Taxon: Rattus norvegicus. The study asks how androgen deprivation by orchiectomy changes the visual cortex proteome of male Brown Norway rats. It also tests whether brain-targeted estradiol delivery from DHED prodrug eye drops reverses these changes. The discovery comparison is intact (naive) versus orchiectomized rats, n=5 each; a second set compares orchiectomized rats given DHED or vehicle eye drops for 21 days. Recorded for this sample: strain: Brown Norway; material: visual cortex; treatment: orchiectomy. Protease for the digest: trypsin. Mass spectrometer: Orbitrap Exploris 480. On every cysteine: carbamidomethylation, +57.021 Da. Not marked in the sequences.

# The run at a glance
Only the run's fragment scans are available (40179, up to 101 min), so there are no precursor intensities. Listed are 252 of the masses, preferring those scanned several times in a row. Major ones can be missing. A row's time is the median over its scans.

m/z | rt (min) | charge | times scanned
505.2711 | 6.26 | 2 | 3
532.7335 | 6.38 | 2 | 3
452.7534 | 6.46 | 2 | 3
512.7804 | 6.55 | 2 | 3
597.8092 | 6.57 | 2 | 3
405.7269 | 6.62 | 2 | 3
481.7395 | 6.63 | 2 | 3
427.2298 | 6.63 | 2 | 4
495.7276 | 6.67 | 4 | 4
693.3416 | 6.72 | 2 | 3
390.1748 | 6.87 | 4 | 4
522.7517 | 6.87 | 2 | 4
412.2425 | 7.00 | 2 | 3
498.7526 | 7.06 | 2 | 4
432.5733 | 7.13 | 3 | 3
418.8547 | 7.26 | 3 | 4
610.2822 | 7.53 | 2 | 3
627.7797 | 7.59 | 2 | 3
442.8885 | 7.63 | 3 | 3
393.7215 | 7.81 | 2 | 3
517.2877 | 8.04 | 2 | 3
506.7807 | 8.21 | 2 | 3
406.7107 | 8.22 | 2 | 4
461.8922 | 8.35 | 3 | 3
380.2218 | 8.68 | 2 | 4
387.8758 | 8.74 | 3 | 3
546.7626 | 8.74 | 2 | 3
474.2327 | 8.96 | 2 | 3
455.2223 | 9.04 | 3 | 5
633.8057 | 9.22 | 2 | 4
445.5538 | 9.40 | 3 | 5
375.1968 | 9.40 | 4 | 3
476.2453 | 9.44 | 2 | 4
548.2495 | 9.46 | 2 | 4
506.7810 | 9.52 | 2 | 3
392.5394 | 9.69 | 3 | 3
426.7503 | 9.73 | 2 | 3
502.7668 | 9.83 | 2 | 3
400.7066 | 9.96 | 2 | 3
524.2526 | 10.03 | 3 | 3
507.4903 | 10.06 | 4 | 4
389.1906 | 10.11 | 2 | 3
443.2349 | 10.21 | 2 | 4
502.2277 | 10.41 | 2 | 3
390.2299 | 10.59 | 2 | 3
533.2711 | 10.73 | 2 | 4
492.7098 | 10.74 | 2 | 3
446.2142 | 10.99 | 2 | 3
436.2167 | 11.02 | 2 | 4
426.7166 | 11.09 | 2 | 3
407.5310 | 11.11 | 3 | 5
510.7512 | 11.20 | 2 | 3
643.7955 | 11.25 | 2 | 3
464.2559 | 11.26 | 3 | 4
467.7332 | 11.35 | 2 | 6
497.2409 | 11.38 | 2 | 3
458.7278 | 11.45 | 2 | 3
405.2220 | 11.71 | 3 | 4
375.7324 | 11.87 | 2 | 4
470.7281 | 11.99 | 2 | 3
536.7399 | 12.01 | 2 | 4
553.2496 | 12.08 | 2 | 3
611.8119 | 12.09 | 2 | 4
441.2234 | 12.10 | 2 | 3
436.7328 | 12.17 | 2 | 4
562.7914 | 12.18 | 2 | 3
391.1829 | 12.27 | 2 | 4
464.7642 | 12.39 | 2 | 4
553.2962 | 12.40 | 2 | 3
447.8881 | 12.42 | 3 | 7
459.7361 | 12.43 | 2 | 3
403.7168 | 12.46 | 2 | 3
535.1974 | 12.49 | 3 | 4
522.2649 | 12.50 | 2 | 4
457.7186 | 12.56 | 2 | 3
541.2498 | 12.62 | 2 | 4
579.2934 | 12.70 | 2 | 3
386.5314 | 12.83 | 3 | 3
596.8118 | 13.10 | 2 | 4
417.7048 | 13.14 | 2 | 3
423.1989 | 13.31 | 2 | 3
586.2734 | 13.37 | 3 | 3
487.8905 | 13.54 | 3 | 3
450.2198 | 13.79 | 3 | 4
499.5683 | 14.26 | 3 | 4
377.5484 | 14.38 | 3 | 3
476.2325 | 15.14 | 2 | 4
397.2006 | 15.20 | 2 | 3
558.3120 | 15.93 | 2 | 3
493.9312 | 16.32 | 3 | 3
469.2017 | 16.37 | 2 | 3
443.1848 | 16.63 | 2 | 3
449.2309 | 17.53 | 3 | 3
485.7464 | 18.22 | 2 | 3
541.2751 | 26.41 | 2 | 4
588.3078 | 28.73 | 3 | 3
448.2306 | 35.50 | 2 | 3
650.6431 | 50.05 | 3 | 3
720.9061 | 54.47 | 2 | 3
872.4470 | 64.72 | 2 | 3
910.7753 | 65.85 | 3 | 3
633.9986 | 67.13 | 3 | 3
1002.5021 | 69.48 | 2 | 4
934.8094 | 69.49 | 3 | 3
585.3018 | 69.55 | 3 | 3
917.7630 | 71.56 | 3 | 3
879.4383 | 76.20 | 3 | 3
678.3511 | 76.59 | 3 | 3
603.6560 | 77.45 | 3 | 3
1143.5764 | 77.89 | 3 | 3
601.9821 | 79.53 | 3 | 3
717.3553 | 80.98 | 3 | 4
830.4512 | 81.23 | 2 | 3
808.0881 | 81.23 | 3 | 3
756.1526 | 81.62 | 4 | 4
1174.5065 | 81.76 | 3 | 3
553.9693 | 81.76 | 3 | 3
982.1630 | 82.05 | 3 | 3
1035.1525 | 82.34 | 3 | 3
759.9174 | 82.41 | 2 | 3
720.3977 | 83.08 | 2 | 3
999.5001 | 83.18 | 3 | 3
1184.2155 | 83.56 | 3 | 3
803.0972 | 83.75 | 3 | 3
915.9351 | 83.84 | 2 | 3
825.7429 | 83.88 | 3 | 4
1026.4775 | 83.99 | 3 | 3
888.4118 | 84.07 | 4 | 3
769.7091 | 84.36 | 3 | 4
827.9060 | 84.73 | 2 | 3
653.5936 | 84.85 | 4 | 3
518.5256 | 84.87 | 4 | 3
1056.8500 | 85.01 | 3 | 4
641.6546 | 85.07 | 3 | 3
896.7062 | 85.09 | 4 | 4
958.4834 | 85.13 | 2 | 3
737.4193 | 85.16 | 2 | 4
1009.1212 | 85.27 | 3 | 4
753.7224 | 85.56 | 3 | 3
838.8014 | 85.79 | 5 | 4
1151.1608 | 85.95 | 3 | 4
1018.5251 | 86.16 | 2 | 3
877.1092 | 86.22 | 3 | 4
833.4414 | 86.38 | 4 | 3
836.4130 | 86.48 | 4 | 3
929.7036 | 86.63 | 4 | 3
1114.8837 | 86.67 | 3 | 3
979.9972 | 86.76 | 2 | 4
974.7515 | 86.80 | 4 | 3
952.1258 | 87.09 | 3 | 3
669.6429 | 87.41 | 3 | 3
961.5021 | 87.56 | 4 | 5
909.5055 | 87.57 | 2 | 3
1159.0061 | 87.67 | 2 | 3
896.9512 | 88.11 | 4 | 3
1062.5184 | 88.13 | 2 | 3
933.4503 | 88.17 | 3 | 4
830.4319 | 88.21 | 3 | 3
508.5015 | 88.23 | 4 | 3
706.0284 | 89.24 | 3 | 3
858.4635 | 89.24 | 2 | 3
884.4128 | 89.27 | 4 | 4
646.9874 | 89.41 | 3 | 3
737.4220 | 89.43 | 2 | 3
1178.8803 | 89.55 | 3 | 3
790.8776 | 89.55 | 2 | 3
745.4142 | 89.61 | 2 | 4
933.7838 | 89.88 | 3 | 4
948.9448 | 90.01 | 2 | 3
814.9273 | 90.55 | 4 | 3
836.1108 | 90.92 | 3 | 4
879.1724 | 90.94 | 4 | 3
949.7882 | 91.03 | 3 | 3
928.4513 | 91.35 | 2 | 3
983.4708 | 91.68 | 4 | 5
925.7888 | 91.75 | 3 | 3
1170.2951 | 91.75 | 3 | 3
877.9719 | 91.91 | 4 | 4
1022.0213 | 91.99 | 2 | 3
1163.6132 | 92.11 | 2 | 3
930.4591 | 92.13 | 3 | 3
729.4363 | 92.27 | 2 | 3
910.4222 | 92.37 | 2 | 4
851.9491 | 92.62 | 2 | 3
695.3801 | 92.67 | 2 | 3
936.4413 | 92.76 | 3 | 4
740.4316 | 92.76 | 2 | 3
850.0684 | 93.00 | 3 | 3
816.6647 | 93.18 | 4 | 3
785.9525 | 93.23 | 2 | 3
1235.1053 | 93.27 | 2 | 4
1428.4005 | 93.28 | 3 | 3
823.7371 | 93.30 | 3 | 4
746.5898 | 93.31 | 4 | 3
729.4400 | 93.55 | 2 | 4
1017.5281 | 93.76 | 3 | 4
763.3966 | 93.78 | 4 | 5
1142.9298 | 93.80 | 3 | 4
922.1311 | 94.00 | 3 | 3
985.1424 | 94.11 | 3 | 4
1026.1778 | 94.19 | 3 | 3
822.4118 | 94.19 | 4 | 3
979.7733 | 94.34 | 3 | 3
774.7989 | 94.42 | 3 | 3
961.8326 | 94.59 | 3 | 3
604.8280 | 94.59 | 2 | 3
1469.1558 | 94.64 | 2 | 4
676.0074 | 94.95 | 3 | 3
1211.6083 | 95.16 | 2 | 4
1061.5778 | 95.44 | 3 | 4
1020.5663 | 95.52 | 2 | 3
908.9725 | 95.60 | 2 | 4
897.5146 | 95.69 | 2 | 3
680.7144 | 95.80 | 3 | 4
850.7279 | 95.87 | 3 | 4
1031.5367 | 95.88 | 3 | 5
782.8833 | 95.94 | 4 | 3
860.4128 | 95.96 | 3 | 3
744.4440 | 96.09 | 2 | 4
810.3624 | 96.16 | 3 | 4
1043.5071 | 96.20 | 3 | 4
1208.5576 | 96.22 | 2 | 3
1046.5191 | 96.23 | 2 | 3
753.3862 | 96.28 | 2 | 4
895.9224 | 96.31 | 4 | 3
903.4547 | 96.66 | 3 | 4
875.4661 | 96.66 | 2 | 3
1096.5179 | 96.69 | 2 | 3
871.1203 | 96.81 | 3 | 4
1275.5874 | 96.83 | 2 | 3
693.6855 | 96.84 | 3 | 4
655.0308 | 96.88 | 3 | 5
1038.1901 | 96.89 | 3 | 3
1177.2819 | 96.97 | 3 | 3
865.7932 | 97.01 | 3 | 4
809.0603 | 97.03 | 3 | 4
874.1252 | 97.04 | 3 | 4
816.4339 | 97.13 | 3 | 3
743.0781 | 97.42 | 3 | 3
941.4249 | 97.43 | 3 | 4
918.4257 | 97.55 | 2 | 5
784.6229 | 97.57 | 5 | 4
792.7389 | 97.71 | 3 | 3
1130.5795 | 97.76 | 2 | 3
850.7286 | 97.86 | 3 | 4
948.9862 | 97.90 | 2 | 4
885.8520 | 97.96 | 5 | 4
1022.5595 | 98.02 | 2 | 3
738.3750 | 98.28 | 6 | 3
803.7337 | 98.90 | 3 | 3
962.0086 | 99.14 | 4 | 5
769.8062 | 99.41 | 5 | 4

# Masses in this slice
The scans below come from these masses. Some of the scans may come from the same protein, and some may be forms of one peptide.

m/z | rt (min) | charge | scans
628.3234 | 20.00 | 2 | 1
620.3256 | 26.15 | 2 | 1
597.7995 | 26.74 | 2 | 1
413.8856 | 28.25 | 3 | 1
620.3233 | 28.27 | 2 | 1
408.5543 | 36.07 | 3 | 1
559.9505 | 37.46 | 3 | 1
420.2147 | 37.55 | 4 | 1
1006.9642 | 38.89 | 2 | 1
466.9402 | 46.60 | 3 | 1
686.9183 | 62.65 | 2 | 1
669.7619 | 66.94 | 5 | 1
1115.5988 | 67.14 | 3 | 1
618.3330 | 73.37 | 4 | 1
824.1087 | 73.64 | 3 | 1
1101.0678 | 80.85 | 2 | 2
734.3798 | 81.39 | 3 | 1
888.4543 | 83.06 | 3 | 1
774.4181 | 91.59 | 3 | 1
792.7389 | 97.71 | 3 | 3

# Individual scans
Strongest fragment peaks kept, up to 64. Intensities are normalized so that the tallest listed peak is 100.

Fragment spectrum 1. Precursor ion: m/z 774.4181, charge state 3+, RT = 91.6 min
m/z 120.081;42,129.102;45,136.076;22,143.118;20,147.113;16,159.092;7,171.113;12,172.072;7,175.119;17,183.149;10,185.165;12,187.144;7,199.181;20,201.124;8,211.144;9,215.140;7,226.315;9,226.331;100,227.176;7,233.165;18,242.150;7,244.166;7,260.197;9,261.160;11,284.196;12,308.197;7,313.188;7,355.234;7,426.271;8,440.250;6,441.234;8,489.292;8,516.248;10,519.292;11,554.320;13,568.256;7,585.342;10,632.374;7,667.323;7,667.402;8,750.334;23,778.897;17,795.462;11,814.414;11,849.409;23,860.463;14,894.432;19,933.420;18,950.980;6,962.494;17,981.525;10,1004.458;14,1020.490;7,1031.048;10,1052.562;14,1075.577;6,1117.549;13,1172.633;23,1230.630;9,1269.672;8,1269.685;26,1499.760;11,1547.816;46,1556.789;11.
Hits: {"TPIEILQADAPPIIVGEEYPR": "confident"}
Protein: ubiquitinyl hydrolase 1 (Otud6b, A0A1W2Q6D9)
Peak annotations: Imm-Y at 136.076, a2 at 171.113, y1 at 175.119, a3 at 284.196, PPI internal at 308.197, LQA internal at 313.188, ILQ internal at 355.234, ILQA internal at 426.271, b4 at 441.234, b5 at 554.320, b6 at 667.402, b7 at 795.462, y7 at 849.409, y8 at 962.494, b9 at 981.525, b10 at 1052.562, y9 at 1075.577, y10 at 1172.633, y11 at 1269.685

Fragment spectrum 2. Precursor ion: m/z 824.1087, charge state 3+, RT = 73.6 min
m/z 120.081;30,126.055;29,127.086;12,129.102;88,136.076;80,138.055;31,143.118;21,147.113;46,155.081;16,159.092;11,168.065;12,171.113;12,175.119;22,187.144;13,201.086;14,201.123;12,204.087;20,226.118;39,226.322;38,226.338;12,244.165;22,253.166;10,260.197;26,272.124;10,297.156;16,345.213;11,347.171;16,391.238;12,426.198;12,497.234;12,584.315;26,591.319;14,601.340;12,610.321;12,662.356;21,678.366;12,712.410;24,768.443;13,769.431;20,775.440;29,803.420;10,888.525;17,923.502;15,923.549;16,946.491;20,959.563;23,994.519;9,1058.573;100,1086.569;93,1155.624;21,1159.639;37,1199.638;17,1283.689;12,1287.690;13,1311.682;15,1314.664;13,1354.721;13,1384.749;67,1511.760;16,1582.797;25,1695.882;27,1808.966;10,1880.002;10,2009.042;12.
Hits: {"IRGQEKGPGYPQAEALLAEAMLK": "confident"}
Protein: Endophilin-A1 (Sh3gl2, O35179)
Peak annotations: b2-NH3^2 at 127.086, y1-H2O at 129.102, Imm-Y at 136.076, y1 at 147.113, GP internal at 155.081, AE internal at 201.086, PQ internal at 226.118, b2-NH3 at 253.166, y2 at 260.197, AEA internal at 272.124, PQA internal at 297.156, y3 at 391.238, PQAE internal at 426.198, PQAEA internal at 497.234, b5 at 584.315, y5 at 591.319, PQAEAL internal at 610.321, y6 at 662.356, b6 at 712.410, b7 at 769.431, y7 at 775.440, y8 at 888.525, b9 at 923.502, y9 at 959.563, a10 at 1058.573, b10 at 1086.569, y11 at 1159.639, a12 at 1283.689, y12 at 1287.690, b12 at 1311.682, y13 at 1384.749, b14 at 1511.760, b15 at 1582.797, b16 at 1695.882, b17 at 1808.966, b18 at 1880.002, b19 at 2009.042

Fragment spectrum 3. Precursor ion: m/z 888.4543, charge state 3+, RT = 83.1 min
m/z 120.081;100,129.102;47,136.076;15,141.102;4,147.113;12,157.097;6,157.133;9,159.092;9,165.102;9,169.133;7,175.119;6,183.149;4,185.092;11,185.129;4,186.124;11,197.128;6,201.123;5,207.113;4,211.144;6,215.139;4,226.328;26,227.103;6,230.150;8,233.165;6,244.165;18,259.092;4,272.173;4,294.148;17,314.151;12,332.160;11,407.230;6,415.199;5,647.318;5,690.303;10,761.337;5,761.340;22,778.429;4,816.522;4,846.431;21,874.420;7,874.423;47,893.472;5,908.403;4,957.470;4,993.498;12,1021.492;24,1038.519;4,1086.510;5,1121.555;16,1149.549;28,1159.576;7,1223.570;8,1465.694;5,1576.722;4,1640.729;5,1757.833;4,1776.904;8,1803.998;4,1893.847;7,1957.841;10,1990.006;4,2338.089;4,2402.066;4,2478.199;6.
Hits: {"GKMEDIADFPVRPSDVWIVTYPK": "probable"}
Protein: Sulfotransferase 4A1 (Sult4a1, P63047)
Peak annotations: Imm-F at 120.081, y1-H2O at 129.102, Imm-Y at 136.076, y1 at 147.113, Imm-W at 159.092, b2 at 186.124, y2 at 244.165, y3 at 407.230, y15-H2O^2 at 893.472, b10-H2O at 1086.510, b16 at 1757.833, y15 at 1803.998, y17 at 1990.006, y21 at 2478.199
Probable co-eluting peptide: FRCPEALFQPSFLGMESCGIHETTFNSIM[+15.9949]K (4+), giving y2 at 294.148, b5 at 690.303, b6 at 761.340, b7 at 874.423, y8 at 957.470, b8 at 1021.492, b9 at 1149.549, y10 at 1223.570, y14 at 1640.729, y17 at 1957.841, y21 at 2402.066

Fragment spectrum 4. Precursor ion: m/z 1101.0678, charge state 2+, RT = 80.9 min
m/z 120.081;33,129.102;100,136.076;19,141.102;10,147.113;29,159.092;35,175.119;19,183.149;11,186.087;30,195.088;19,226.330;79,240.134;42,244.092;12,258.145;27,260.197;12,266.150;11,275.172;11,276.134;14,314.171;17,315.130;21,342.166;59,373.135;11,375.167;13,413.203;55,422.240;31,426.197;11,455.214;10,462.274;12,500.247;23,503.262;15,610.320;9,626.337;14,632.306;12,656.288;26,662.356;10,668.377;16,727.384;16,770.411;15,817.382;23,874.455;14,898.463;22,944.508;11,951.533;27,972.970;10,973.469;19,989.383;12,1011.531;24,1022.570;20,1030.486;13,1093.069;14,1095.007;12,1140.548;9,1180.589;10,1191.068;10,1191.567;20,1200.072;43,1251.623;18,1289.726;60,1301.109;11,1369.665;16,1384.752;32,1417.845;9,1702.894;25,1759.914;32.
Compared with scan 2, this peptide measures about 269.18 Da lighter. The peaks in common include that scan's y1, y2, y6 and y13. Moved by the same mass: that scan's b5 to 315.130 (b3 here), b7 to 500.247 (b5 here), b10 to 817.382 (b8 here).
Hits: {"GQEKGPGYPQAEALLAEAMLK": "probable"}
Protein: Endophilin-A1 (Sh3gl2, O35179)
Peak annotations: y1-H2O at 129.102, Imm-Y at 136.076, y1 at 147.113, b2 at 186.087, y2 at 260.197, b3 at 315.130, b4-NH3 at 426.197, y4 at 462.274, b5 at 500.247, y6 at 662.356, b8 at 817.382, y13 at 1384.752

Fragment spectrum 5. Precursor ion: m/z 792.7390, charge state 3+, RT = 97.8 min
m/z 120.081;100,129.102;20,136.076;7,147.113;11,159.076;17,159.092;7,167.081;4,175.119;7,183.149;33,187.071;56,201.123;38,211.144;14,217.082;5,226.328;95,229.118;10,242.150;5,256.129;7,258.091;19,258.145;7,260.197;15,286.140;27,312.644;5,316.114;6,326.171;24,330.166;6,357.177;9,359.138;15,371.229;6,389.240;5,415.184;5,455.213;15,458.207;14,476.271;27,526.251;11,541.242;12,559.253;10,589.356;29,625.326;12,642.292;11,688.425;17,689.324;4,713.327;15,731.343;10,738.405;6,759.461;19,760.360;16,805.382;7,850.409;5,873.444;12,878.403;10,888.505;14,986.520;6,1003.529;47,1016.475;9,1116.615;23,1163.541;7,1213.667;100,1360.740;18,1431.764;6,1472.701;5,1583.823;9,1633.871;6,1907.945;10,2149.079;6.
Hits: {"GEVPCTVTTAFPLDEAVLSELK": "confident"}
Protein: ATP synthase peripheral stalk subunit OSCP, mitochondrial (Atp5po, Q06647)
Peak annotations: Imm-F at 120.081, y1-H2O at 129.102, y1 at 147.113, a2 at 159.076, PL-CO internal at 183.149, b2 at 187.071, TV internal at 201.123, PL internal at 211.144, SE internal at 217.082, EV internal at 229.118, PC internal at 258.091, a3 at 258.145, y2 at 260.197, b3 at 286.140, DEA internal at 316.114, EVP internal at 326.171, LSE internal at 330.166, PCT internal at 359.138, y3-H2O at 371.229, y3 at 389.240, DEAV internal at 415.184, PLDE internal at 455.213, VPCT internal at 458.207, y4 at 476.271, PLDEA internal at 526.251, PCTVT internal at 559.253, y5 at 589.356, y6 at 688.425, y7 at 759.461, y8 at 888.505, y9 at 1003.529, b10 at 1016.475, y10 at 1116.615, b11 at 1163.541, y11 at 1213.667, y12 at 1360.740, y13 at 1431.764, y15 at 1633.871

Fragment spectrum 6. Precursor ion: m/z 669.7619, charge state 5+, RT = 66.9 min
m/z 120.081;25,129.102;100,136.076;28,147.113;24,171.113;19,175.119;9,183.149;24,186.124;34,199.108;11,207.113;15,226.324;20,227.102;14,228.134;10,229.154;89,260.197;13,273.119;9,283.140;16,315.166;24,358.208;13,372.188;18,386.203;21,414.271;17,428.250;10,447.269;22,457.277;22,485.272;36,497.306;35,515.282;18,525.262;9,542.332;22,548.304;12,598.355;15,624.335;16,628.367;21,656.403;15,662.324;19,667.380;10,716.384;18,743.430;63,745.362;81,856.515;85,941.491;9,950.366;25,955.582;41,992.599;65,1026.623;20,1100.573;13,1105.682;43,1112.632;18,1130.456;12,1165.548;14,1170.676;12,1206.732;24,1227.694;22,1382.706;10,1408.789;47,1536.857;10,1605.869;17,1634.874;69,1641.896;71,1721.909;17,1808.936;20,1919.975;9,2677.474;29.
Hits: {"RRPTPATLVLTSDQSSPEVDEDRIPNPLLK": "probable"}
Protein: Protein phosphatase 1 regulatory subunit 1A (Ppp1r1a, P19103)
Peak annotations: y1-H2O at 129.102, y1 at 147.113, y2 at 260.197, b8^2 at 447.269, b9 at 992.599, b10 at 1105.682, b11 at 1206.732, b13 at 1408.789, b14 at 1536.857, b15-H2O at 1605.869, y14 at 1634.874, y15 at 1721.909, y16 at 1808.936, b18-NH3 at 1919.975

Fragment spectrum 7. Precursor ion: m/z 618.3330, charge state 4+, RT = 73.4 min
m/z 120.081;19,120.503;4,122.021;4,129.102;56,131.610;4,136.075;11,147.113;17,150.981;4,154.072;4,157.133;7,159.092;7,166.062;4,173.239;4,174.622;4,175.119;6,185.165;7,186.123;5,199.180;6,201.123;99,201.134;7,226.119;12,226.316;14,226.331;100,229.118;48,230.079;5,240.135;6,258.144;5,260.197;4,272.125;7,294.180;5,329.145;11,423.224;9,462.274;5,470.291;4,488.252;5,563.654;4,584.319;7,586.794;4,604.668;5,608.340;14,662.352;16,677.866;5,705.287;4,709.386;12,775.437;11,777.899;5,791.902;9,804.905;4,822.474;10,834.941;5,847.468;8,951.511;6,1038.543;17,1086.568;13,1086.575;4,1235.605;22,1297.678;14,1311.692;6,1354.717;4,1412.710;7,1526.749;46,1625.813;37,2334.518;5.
The same neutral mass as scan 2, in a different charge state and at about the same time. Recurring here: scan 2's b5, b10, b12, y1, y2, y6 and y7.
Hits: {"IRGQEKGPGYPQAEALLAEAMLK": "probable"}
Protein: Endophilin-A1 (Sh3gl2, O35179)
Peak annotations: y1-H2O at 129.102, Imm-Y at 136.075, y1 at 147.113, y2 at 260.197, y4 at 462.274, b5 at 584.319, y6 at 662.352, y7 at 775.437, b15^2 at 791.902, b10 at 1086.568, b12 at 1311.692
Probable co-eluting peptide: DLVNDMKSELTGKFEK (3+), giving b2 at 229.118, y3 at 423.224, y5 at 608.340, y6 at 709.386, y7 at 822.474, y8 at 951.511, y9 at 1038.543, y11 at 1297.678, y12 at 1412.710, y13 at 1526.749, y14 at 1625.813

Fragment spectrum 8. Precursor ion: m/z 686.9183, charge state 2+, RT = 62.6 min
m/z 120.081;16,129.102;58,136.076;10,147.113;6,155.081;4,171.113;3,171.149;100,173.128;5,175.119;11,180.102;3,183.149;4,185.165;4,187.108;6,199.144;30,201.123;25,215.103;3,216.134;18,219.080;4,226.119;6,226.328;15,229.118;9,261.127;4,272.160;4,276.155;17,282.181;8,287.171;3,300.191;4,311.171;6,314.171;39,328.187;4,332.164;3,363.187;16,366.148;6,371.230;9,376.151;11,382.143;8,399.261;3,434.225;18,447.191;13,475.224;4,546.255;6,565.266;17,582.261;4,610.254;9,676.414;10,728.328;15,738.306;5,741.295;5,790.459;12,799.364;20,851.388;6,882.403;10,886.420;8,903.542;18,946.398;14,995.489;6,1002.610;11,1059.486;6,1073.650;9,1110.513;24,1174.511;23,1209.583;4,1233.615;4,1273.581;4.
Hits: {"VSLAVLNPYIKR": "probable"}
Protein: ATP synthase peripheral stalk subunit OSCP, mitochondrial (Atp5po, Q06647)
Peak annotations: Imm-Y at 136.076, y1 at 175.119, b2 at 187.108, b3-H2O at 282.181, b3 at 300.191, b4 at 371.230, y5 at 676.414, y6 at 790.459, y7 at 903.542, y8 at 1002.610, y9 at 1073.650
Probable co-eluting peptide: VVDLM[+15.9949]AYMASKE (2+), giving b2 at 199.144, y2 at 276.155, b3 at 314.171, y3 at 363.187, y4 at 434.225, y5 at 565.266, y6 at 728.328, y7 at 799.364, y8 at 946.398, y9 at 1059.486, y10 at 1174.511, y11 at 1273.581

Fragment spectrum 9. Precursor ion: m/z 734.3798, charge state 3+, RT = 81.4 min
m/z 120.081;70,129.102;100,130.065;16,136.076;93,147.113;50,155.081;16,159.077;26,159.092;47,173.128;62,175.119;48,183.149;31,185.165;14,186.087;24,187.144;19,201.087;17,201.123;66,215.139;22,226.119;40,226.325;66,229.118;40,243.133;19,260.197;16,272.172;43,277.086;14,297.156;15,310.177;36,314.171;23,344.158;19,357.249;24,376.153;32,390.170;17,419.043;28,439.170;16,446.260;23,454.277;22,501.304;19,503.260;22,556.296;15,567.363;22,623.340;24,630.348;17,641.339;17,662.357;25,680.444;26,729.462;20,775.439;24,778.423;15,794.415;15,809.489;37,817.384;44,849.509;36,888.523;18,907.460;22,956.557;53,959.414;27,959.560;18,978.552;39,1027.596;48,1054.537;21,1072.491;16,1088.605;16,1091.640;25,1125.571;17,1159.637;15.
Same neutral mass as scan 4, in a different charge state. Shared peaks include that scan's b2, b8, y1, y2 and y6.
Hits: {"GQEKGPGYPQAEALLAEAMLK": "confident"}
Protein: Endophilin-A1 (Sh3gl2, O35179)
Peak annotations: y1-H2O at 129.102, Imm-Y at 136.076, y1 at 147.113, b2 at 186.087, y2 at 260.197, y6 at 662.357, y7 at 775.439, y15-NH3^2 at 794.415, b8 at 817.384, y8 at 888.523, y9 at 959.560, y10 at 1088.605, y11 at 1159.637
Probable co-eluting peptide: VEM[+15.9949]LEIIEAIYK (2+), giving b2 at 229.118, y2 at 310.177, b3 at 376.153, y5 at 623.340, y7 at 849.509, y8 at 978.552, y9 at 1091.640

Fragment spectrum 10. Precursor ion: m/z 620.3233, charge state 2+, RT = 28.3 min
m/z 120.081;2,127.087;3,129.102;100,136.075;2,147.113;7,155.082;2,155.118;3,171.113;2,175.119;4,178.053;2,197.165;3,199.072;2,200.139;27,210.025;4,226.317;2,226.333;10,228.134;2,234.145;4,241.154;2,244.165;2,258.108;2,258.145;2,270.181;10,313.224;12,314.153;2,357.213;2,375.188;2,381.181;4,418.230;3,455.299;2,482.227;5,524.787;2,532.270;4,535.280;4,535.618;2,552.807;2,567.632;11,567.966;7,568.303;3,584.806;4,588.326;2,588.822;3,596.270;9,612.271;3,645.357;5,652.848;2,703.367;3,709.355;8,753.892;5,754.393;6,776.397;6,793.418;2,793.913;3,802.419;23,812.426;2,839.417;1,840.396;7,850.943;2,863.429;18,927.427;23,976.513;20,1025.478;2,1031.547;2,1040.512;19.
Hits: {"AKLSMINTM[+15.9949]SK": "confident"}
Protein: Endophilin-A1 (Sh3gl2, O35179)
Peak annotations: y1-H2O at 129.102, y1 at 147.113, b2 at 200.139, y2 at 234.145, b3 at 313.224, y3 at 381.181, y4-CH4SO at 418.230, y4 at 482.227, y5-CH4SO at 532.270, y10-CH4SO^2 at 552.807, y10^2 at 584.806, prec-CH4SO^2 at 588.326, y5 at 596.270, y6-CH4SO at 645.357, y6 at 709.355, y7-CH4SO at 776.397, y7 at 840.396, y8-CH4SO at 863.429, y8 at 927.427, y9-CH4SO at 976.513, y9 at 1040.512

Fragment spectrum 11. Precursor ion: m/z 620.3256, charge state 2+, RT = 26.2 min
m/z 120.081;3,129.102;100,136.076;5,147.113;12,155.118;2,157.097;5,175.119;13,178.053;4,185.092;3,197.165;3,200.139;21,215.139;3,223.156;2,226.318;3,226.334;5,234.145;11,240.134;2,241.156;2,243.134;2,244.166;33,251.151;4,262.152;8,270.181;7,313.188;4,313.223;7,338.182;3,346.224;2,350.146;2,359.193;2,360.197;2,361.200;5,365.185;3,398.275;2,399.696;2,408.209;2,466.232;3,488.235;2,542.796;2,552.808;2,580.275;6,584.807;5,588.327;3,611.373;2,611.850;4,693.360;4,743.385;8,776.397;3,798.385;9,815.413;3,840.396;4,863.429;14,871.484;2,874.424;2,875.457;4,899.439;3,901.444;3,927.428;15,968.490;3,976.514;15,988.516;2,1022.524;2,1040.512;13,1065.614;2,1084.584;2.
The same precursor as scan 10, but 2 min earlier. A modification may sit on another residue here, which would move the fragments between the two sites. Shared peaks include that scan's b2, b3, y1, y2, y7, y8, y9 and y10^2.
Hits: {"AKLSM[+15.9949]INTMSK": "confident"}
Protein: Endophilin-A1 (Sh3gl2, O35179)
Peak annotations: y1-H2O at 129.102, y1 at 147.113, b2 at 200.139, y2 at 234.145, b3 at 313.223, y6-H2O^2 at 338.182, y3 at 365.185, y4 at 466.232, y10-CH4SO^2 at 552.808, y5 at 580.275, y10^2 at 584.807, prec-CH4SO^2 at 588.327, y6 at 693.360, y7-CH4SO at 776.397, y7 at 840.396, y8-CH4SO at 863.429, y8 at 927.428, y9-CH4SO at 976.514, y9 at 1040.512

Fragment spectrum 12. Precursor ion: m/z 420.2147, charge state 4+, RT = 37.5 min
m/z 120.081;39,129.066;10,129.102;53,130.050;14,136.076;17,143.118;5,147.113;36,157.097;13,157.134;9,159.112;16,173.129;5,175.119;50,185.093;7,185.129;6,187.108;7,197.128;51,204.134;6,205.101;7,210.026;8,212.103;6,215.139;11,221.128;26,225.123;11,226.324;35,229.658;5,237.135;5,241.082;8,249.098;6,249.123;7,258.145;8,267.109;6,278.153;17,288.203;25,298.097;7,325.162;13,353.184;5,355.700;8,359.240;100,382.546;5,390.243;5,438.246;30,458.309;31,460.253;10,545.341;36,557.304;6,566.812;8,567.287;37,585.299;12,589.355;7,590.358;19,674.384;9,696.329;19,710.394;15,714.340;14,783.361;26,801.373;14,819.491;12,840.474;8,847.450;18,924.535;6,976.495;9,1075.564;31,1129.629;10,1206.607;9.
Hits: {"ELQTMVEHHLGQQK": "confident"}
Protein: Protein phosphatase 1 regulatory subunit 1A (Ppp1r1a, P19103)
Peak annotations: y1-H2O at 129.102, y1 at 147.113, a2 at 215.139, b2-H2O at 225.123, y2-NH3 at 258.145, b3-H2O at 353.184, y6^2 at 355.700, y4 at 460.253, y6 at 710.394, y7 at 847.450, y8 at 976.495, y9 at 1075.564, y10 at 1206.607
Probable co-eluting peptide: EGRLEESVALR (3+), giving y1 at 175.119, y2 at 288.203, y3 at 359.240, y4 at 458.309, y5 at 545.341, b5 at 585.299, y6 at 674.384, b6 at 714.340, b7 at 801.373, y10 at 1129.629

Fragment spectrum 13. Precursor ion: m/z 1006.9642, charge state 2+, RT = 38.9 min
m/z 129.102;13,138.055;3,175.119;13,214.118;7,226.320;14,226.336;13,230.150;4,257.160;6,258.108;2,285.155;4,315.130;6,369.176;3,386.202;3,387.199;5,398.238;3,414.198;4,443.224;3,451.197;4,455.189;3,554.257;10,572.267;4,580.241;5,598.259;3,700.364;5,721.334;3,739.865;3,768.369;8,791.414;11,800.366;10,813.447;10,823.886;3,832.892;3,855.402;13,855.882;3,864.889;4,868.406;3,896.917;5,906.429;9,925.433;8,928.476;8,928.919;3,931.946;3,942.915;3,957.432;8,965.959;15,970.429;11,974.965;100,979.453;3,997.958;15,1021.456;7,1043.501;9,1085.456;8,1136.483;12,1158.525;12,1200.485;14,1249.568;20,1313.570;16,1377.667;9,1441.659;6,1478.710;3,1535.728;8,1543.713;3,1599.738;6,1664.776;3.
Hits: {"VGGAEGTKLDDDFKEM[+15.9949]ER": "confident"}
Protein: Endophilin-A1 (Sh3gl2, O35179)
Peak annotations: a2 at 129.102, y1 at 175.119, b3 at 214.118, TK internal at 230.150, a4 at 257.160, GAE internal at 258.108, b4 at 285.155, GGAE internal at 315.130, a5 at 386.202, y3-CH4SO at 387.199, b5 at 414.198, y3 at 451.197, b7-H2O at 554.257, b7 at 572.267, y4 at 580.241, b8 at 700.364, y11^2 at 721.334, y13-CH4SO^2 at 768.369, y13^2 at 800.366, b9 at 813.447, y14-CH4SO^2 at 832.892, y6 at 855.402, y14-H2O^2 at 855.882, y14^2 at 864.889, y16-CH4SO^2 at 896.917, y7-CH4SO at 906.429, y17-CH4SO^2 at 925.433, b10 at 928.476, y16^2 at 928.919, y17^2 at 957.432, y7 at 970.429, prec-CH4SO^2 at 974.965, prec-H2O^2 at 997.958, y8-CH4SO at 1021.456, b11 at 1043.501, y8 at 1085.456, y9-CH4SO at 1136.483, b12 at 1158.525, y9 at 1200.485, y10-CH4SO at 1249.568, y10 at 1313.570, y11-CH4SO at 1377.667, y11 at 1441.659, y12-CH4SO at 1478.710, y13-CH4SO at 1535.728, y13 at 1599.738, y14-CH4SO at 1664.776

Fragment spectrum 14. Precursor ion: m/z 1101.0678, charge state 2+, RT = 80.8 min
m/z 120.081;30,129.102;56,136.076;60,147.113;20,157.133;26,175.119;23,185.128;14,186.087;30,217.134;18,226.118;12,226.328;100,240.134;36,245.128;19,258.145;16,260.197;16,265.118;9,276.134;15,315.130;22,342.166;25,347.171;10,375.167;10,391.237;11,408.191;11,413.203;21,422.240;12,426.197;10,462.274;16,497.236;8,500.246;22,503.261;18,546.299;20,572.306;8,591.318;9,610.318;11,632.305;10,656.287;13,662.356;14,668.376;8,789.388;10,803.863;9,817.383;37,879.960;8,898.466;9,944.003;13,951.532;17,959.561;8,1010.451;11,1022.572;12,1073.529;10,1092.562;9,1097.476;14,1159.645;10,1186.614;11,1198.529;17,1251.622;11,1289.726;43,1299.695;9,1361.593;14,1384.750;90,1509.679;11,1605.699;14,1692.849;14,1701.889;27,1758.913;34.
Same precursor as scan 4 and at about the same time. The peaks in common include scan 4's b3, b5, b8, y1, y2, y4, y6 and y13.
Hits: {"GQEKGPGYPQAEALLAEAMLK": "confident"}
Protein: Endophilin-A1 (Sh3gl2, O35179)
Peak annotations: y1-H2O at 129.102, Imm-Y at 136.076, y1 at 147.113, b2 at 186.087, y2 at 260.197, b3 at 315.130, GPGY internal at 375.167, y3 at 391.237, b4-NH3 at 426.197, y4 at 462.274, PQAEA internal at 497.236, b5 at 500.246, y5 at 591.318, PQAEAL internal at 610.318, y6 at 662.356, a8 at 789.388, b8 at 817.383, y17^2 at 879.960, y18^2 at 944.003, y9 at 959.561, prec-NH3^2 at 1092.562, y11 at 1159.645, y13 at 1384.750, y16 at 1701.889, y17 at 1758.913
Probable co-eluting peptide: AIYDIERPDLITYEPFYTSGYEDKQDR (3+), giving y1 at 175.119, b2 at 185.128, y4 at 546.299, y8 at 1010.451, b9 at 1073.529, b10 at 1186.614, y10 at 1198.529, b11 at 1299.695, y11 at 1361.593, b14 at 1692.849

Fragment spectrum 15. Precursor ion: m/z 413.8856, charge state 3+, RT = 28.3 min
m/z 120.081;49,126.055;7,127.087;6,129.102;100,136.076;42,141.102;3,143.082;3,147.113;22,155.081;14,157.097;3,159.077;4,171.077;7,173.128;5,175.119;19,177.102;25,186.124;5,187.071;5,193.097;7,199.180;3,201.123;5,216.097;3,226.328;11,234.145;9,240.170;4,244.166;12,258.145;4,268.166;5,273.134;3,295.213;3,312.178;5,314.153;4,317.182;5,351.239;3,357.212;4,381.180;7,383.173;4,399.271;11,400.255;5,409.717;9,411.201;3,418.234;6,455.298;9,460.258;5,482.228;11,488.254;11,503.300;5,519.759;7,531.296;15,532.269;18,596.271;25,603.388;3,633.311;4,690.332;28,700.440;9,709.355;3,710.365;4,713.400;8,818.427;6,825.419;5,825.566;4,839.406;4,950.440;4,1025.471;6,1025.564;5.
The same neutral mass as scan 10, in a different charge state and at about the same time. The peaks in common include that scan's y1, y2, y3, y4, y5 and y6.
Hits: {"AKLSMINTM[+15.9949]SK": "confident"}
Protein: Endophilin-A1 (Sh3gl2, O35179)
Peak annotations: y1-H2O at 129.102, y1 at 147.113, y2 at 234.145, b3-H2O at 295.213, y3-CH4SO at 317.182, y3 at 381.180, b4 at 400.255, y4 at 482.228, a5 at 503.300, b5 at 531.296, y5-CH4SO at 532.269, y5 at 596.271, y6 at 709.355

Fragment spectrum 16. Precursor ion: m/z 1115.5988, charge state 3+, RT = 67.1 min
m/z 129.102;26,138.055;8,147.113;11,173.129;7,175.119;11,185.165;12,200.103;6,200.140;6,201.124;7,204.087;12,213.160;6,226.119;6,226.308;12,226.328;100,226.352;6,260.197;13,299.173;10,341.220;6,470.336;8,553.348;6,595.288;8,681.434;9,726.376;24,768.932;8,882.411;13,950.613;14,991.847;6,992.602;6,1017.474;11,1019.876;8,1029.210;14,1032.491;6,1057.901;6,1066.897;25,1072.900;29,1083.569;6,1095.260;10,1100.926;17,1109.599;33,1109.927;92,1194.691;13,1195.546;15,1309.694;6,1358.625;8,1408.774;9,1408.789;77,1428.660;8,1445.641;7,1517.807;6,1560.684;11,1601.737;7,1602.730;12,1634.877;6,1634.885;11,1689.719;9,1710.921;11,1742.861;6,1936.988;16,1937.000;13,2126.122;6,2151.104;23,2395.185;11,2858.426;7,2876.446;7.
The same neutral mass as scan 6, in a different charge state and at about the same time. The peaks in common include scan 6's b9, b13, y1, y2 and y14.
Hits: {"RRPTPATLVLTSDQSSPEVDEDRIPNPLLK": "probable"}
Protein: Protein phosphatase 1 regulatory subunit 1A (Ppp1r1a, P19103)
Peak annotations: y1-H2O at 129.102, y1 at 147.113, LV-CO internal at 185.165, LV internal at 213.160, y2 at 260.197, y6^2 at 341.220, y4 at 470.336, b10^2 at 553.348, y6 at 681.434, b14^2 at 768.932, y8 at 950.613, b9 at 992.602, prec-H2O^3 at 1109.599, prec-NH3^3 at 1109.927, y10 at 1194.691, y11 at 1309.694, y12 at 1408.774, b13 at 1408.789, y14 at 1634.877, b16 at 1710.921, b18 at 1937.000, b20 at 2151.104, b22 at 2395.185, b26-NH3 at 2858.426
Probable co-eluting peptide: TVNDLEDSYGQQWTYEQR (2+), giving y1 at 175.119, b2 at 201.124, y4 at 595.288, y6 at 882.411, y9 at 1195.546, y11 at 1445.641, y12 at 1560.684, y13 at 1689.719

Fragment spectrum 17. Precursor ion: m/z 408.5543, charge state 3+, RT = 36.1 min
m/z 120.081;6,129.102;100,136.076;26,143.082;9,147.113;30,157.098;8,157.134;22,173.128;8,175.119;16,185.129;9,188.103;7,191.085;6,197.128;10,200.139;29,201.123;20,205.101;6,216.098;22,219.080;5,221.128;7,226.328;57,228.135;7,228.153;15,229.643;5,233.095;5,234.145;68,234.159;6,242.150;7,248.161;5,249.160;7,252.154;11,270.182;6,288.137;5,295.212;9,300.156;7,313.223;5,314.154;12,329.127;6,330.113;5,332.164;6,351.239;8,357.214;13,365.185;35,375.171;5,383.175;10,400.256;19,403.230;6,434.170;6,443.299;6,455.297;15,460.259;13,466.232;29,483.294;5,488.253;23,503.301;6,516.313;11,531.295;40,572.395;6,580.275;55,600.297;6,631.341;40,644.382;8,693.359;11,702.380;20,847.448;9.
Relative to scan 10, this peptide measures about 15.99 Da lighter. The peaks in common include scan 10's b2, b3, y1 and y2. Moved by the same mass: scan 10's y3 to 365.185, y4 to 466.232, y5 to 580.275, y6 to 693.359.
Hits: {"AKLSMINTMSK": "confident"}
Protein: Endophilin-A1 (Sh3gl2, O35179)
Peak annotations: y1-H2O at 129.102, y1 at 147.113, b2 at 200.139, y2 at 234.145, b3-H2O at 295.212, b3 at 313.223, LSM-H2O internal at 314.154, LSM internal at 332.164, y3 at 365.185, b4 at 400.256, NTMS internal at 434.170, KLSM internal at 460.259, y4 at 466.232, a5 at 503.301, b5 at 531.295, y5 at 580.275, b6 at 644.382, y6 at 693.359

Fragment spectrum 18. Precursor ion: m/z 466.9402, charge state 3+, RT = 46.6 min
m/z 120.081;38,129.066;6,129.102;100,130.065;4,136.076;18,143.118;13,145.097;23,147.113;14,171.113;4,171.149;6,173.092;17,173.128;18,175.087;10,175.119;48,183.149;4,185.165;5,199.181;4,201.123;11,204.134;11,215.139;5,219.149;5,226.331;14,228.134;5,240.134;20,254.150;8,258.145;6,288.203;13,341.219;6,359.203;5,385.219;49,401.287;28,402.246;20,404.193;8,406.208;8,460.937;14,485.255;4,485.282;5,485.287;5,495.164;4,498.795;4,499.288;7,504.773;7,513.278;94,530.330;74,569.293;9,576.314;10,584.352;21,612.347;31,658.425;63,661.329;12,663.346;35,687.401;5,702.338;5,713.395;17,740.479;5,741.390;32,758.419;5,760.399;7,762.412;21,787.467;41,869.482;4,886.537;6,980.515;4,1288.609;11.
Hits: {"RLDQVEKELLR": "confident"}
Protein: ATP synthase peripheral stalk subunit OSCP, mitochondrial (Atp5po, Q06647)
Peak annotations: y1 at 175.119, QV internal at 228.134, EK-H2O internal at 240.134, EK internal at 258.145, y2 at 288.203, b3 at 385.219, y3 at 401.287, prec-H2O^3 at 460.937, a4 at 485.282, y8-H2O^2 at 498.795, y8-NH3^2 at 499.288, b4 at 513.278, y4 at 530.330, a5 at 584.352, b5 at 612.347, y5 at 658.425, a6 at 713.395, b6 at 741.390, y6 at 787.467, b7 at 869.482, y7 at 886.537, b8-H2O at 980.515

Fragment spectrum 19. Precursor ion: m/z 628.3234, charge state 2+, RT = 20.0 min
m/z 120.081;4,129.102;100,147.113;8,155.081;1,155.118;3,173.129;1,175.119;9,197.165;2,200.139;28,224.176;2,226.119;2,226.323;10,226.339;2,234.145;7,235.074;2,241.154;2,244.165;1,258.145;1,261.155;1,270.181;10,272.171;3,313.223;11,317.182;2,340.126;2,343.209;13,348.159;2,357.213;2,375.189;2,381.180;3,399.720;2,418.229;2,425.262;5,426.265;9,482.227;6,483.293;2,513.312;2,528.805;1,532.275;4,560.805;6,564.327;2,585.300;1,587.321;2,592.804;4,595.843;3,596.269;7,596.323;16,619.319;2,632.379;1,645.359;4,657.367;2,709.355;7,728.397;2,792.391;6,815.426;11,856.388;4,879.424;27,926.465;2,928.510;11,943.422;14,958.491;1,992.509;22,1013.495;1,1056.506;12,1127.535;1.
Compared with scan 11, this peptide measures about 16.00 Da heavier. Shared peaks include that scan's b2, b3, y1 and y2. Moved by the same mass: scan 11's y3 to 381.180, y4 to 482.227, y5 to 596.269, y6 to 709.355, y7 to 856.388.
Hits: {"AKLSM[+15.9949]INTM[+15.9949]SK": "confident"}
Protein: Endophilin-A1 (Sh3gl2, O35179)
Peak annotations: y1-H2O at 129.102, y1 at 147.113, b2 at 200.139, y2 at 234.145, b3 at 313.223, y3-CH4SO at 317.182, LSM[+15.9949] internal at 348.159, y3 at 381.180, y4-CH4SO at 418.229, y4 at 482.227, b5-CH4SO at 483.293, y5-CH4SO at 532.275, y10-CH4SO^2 at 560.805, y10^2 at 592.804, y5 at 596.269, prec-CH4SO^2 at 596.323, prec-H2O^2 at 619.319, y6-CH4SO at 645.359, y6 at 709.355, y7-CH4SO at 792.391, y7 at 856.388, y8-CH4SO at 879.424, y8 at 943.422, y9-CH4SO at 992.509, y9 at 1056.506

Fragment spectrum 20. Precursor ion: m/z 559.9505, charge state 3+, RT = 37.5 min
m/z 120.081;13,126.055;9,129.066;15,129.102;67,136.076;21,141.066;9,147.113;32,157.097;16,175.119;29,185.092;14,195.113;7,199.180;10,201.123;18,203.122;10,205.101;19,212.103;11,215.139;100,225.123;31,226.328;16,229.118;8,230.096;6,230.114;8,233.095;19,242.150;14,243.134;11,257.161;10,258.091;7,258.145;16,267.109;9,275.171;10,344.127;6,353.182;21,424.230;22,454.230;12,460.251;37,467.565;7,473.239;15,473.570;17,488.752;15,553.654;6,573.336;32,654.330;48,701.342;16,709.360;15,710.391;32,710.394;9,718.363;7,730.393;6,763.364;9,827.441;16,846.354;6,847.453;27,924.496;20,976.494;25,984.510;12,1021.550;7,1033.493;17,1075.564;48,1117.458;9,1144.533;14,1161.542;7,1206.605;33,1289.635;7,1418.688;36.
The same neutral mass as scan 12, in a different charge state and at about the same time. Shared peaks include that scan's y1, y4, y6, y7, y8, y9 and y10.
Hits: {"ELQTMVEHHLGQQK": "confident"}
Protein: Protein phosphatase 1 regulatory subunit 1A (Ppp1r1a, P19103)
Peak annotations: y1-H2O at 129.102, y1 at 147.113, VE-CO internal at 201.123, TM-CO internal at 205.101, QT-H2O internal at 212.103, a2 at 215.139, b2-H2O at 225.123, VE internal at 229.118, QT internal at 230.114, TM internal at 233.095, LQ internal at 242.150, b2 at 243.134, y2-H2O at 257.161, y2-NH3 at 258.145, EH internal at 267.109, y2 at 275.171, b3-H2O at 353.182, y7^2 at 424.230, b4-H2O at 454.230, y4 at 460.251, y8^2 at 488.752, y5 at 573.336, y11^2 at 654.330, y12-H2O^2 at 709.360, y6 at 710.394, y12^2 at 718.363, y7 at 847.453, y8 at 976.494, y9 at 1075.564, y10 at 1206.605, y11-H2O at 1289.635, y12-NH3 at 1418.688

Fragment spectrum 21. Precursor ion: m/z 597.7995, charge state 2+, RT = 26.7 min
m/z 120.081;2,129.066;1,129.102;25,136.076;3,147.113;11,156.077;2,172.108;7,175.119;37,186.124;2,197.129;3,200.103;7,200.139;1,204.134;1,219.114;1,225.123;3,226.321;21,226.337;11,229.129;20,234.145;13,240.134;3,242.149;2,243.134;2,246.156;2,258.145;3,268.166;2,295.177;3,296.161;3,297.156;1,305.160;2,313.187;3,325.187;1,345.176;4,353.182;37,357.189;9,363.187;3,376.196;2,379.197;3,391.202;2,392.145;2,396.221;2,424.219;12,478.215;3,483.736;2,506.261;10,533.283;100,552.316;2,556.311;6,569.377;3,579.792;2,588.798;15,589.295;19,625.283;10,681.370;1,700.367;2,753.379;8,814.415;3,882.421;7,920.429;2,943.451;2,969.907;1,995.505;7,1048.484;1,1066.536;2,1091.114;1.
Hits: {"QALEKFDESK": "probable"}
Protein: Endophilin-A1 (Sh3gl2, O35179)
Peak annotations: Imm-F at 120.081, y1-H2O at 129.102, y1 at 147.113, a2 at 172.108, b2 at 200.103, y2 at 234.145, b3-H2O at 295.177, b3-NH3 at 296.161, b3 at 313.187, y3-H2O at 345.176, y3 at 363.187, FDE internal at 392.145, b4-H2O at 424.219, y4 at 478.215, b5-H2O at 552.316, prec-H2O^2 at 588.798, prec-NH3^2 at 589.295, y5 at 625.283, b6-NH3 at 700.367, y6 at 753.379, b7-H2O at 814.415, y7 at 882.421, b8-H2O at 943.451, y8 at 995.505, y9 at 1066.536

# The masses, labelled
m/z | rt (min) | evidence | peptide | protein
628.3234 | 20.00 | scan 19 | AKLSM[+15.9949]INTM[+15.9949]SK | Sh3gl2
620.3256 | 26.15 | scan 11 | AKLSM[+15.9949]INTMSK | Sh3gl2
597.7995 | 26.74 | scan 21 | QALEKFDESK | Sh3gl2
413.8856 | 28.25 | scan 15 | AKLSMINTM[+15.9949]SK | Sh3gl2
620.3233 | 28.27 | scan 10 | AKLSMINTM[+15.9949]SK | Sh3gl2
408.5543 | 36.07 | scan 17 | AKLSMINTMSK | Sh3gl2
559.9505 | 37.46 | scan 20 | ELQTMVEHHLGQQK | Ppp1r1a
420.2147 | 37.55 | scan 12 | ELQTMVEHHLGQQK | Ppp1r1a
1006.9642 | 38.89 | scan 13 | VGGAEGTKLDDDFKEM[+15.9949]ER | Sh3gl2
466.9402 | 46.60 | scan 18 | RLDQVEKELLR | Atp5po
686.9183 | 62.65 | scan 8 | VSLAVLNPYIKR | Atp5po
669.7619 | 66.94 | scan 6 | RRPTPATLVLTSDQSSPEVDEDRIPNPLLK | Ppp1r1a
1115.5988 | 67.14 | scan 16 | RRPTPATLVLTSDQSSPEVDEDRIPNPLLK | Ppp1r1a
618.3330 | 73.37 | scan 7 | IRGQEKGPGYPQAEALLAEAMLK | Sh3gl2
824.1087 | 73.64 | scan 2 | IRGQEKGPGYPQAEALLAEAMLK | Sh3gl2
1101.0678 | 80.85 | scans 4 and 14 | GQEKGPGYPQAEALLAEAMLK | Sh3gl2
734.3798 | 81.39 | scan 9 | GQEKGPGYPQAEALLAEAMLK | Sh3gl2
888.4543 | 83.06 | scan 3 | GKMEDIADFPVRPSDVWIVTYPK | Sult4a1
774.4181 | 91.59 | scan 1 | TPIEILQADAPPIIVGEEYPR | Otud6b
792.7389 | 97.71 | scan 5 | GEVPCTVTTAFPLDEAVLSELK | Atp5po

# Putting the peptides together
- Scans 2, 4, 7, 9, 10, 11, 13, 14, 15, 17, 19 and 21: 5 peptides of Endophilin-A1 (Sh3gl2, O35179). These scans cover residues 21-38, 66-99 and 185-194 of its 352 residues.
- Scans 5, 8 and 18: 3 peptides of ATP synthase peripheral stalk subunit OSCP, mitochondrial (Atp5po, Q06647). These scans cover residues 54-64, 74-85 and 137-158 of its 213 residues.
- Scans 6, 12, 16 and 20: 2 peptides of Protein phosphatase 1 regulatory subunit 1A (Ppp1r1a, P19103). These scans cover residues 32-61 and 83-96 of its 171 residues.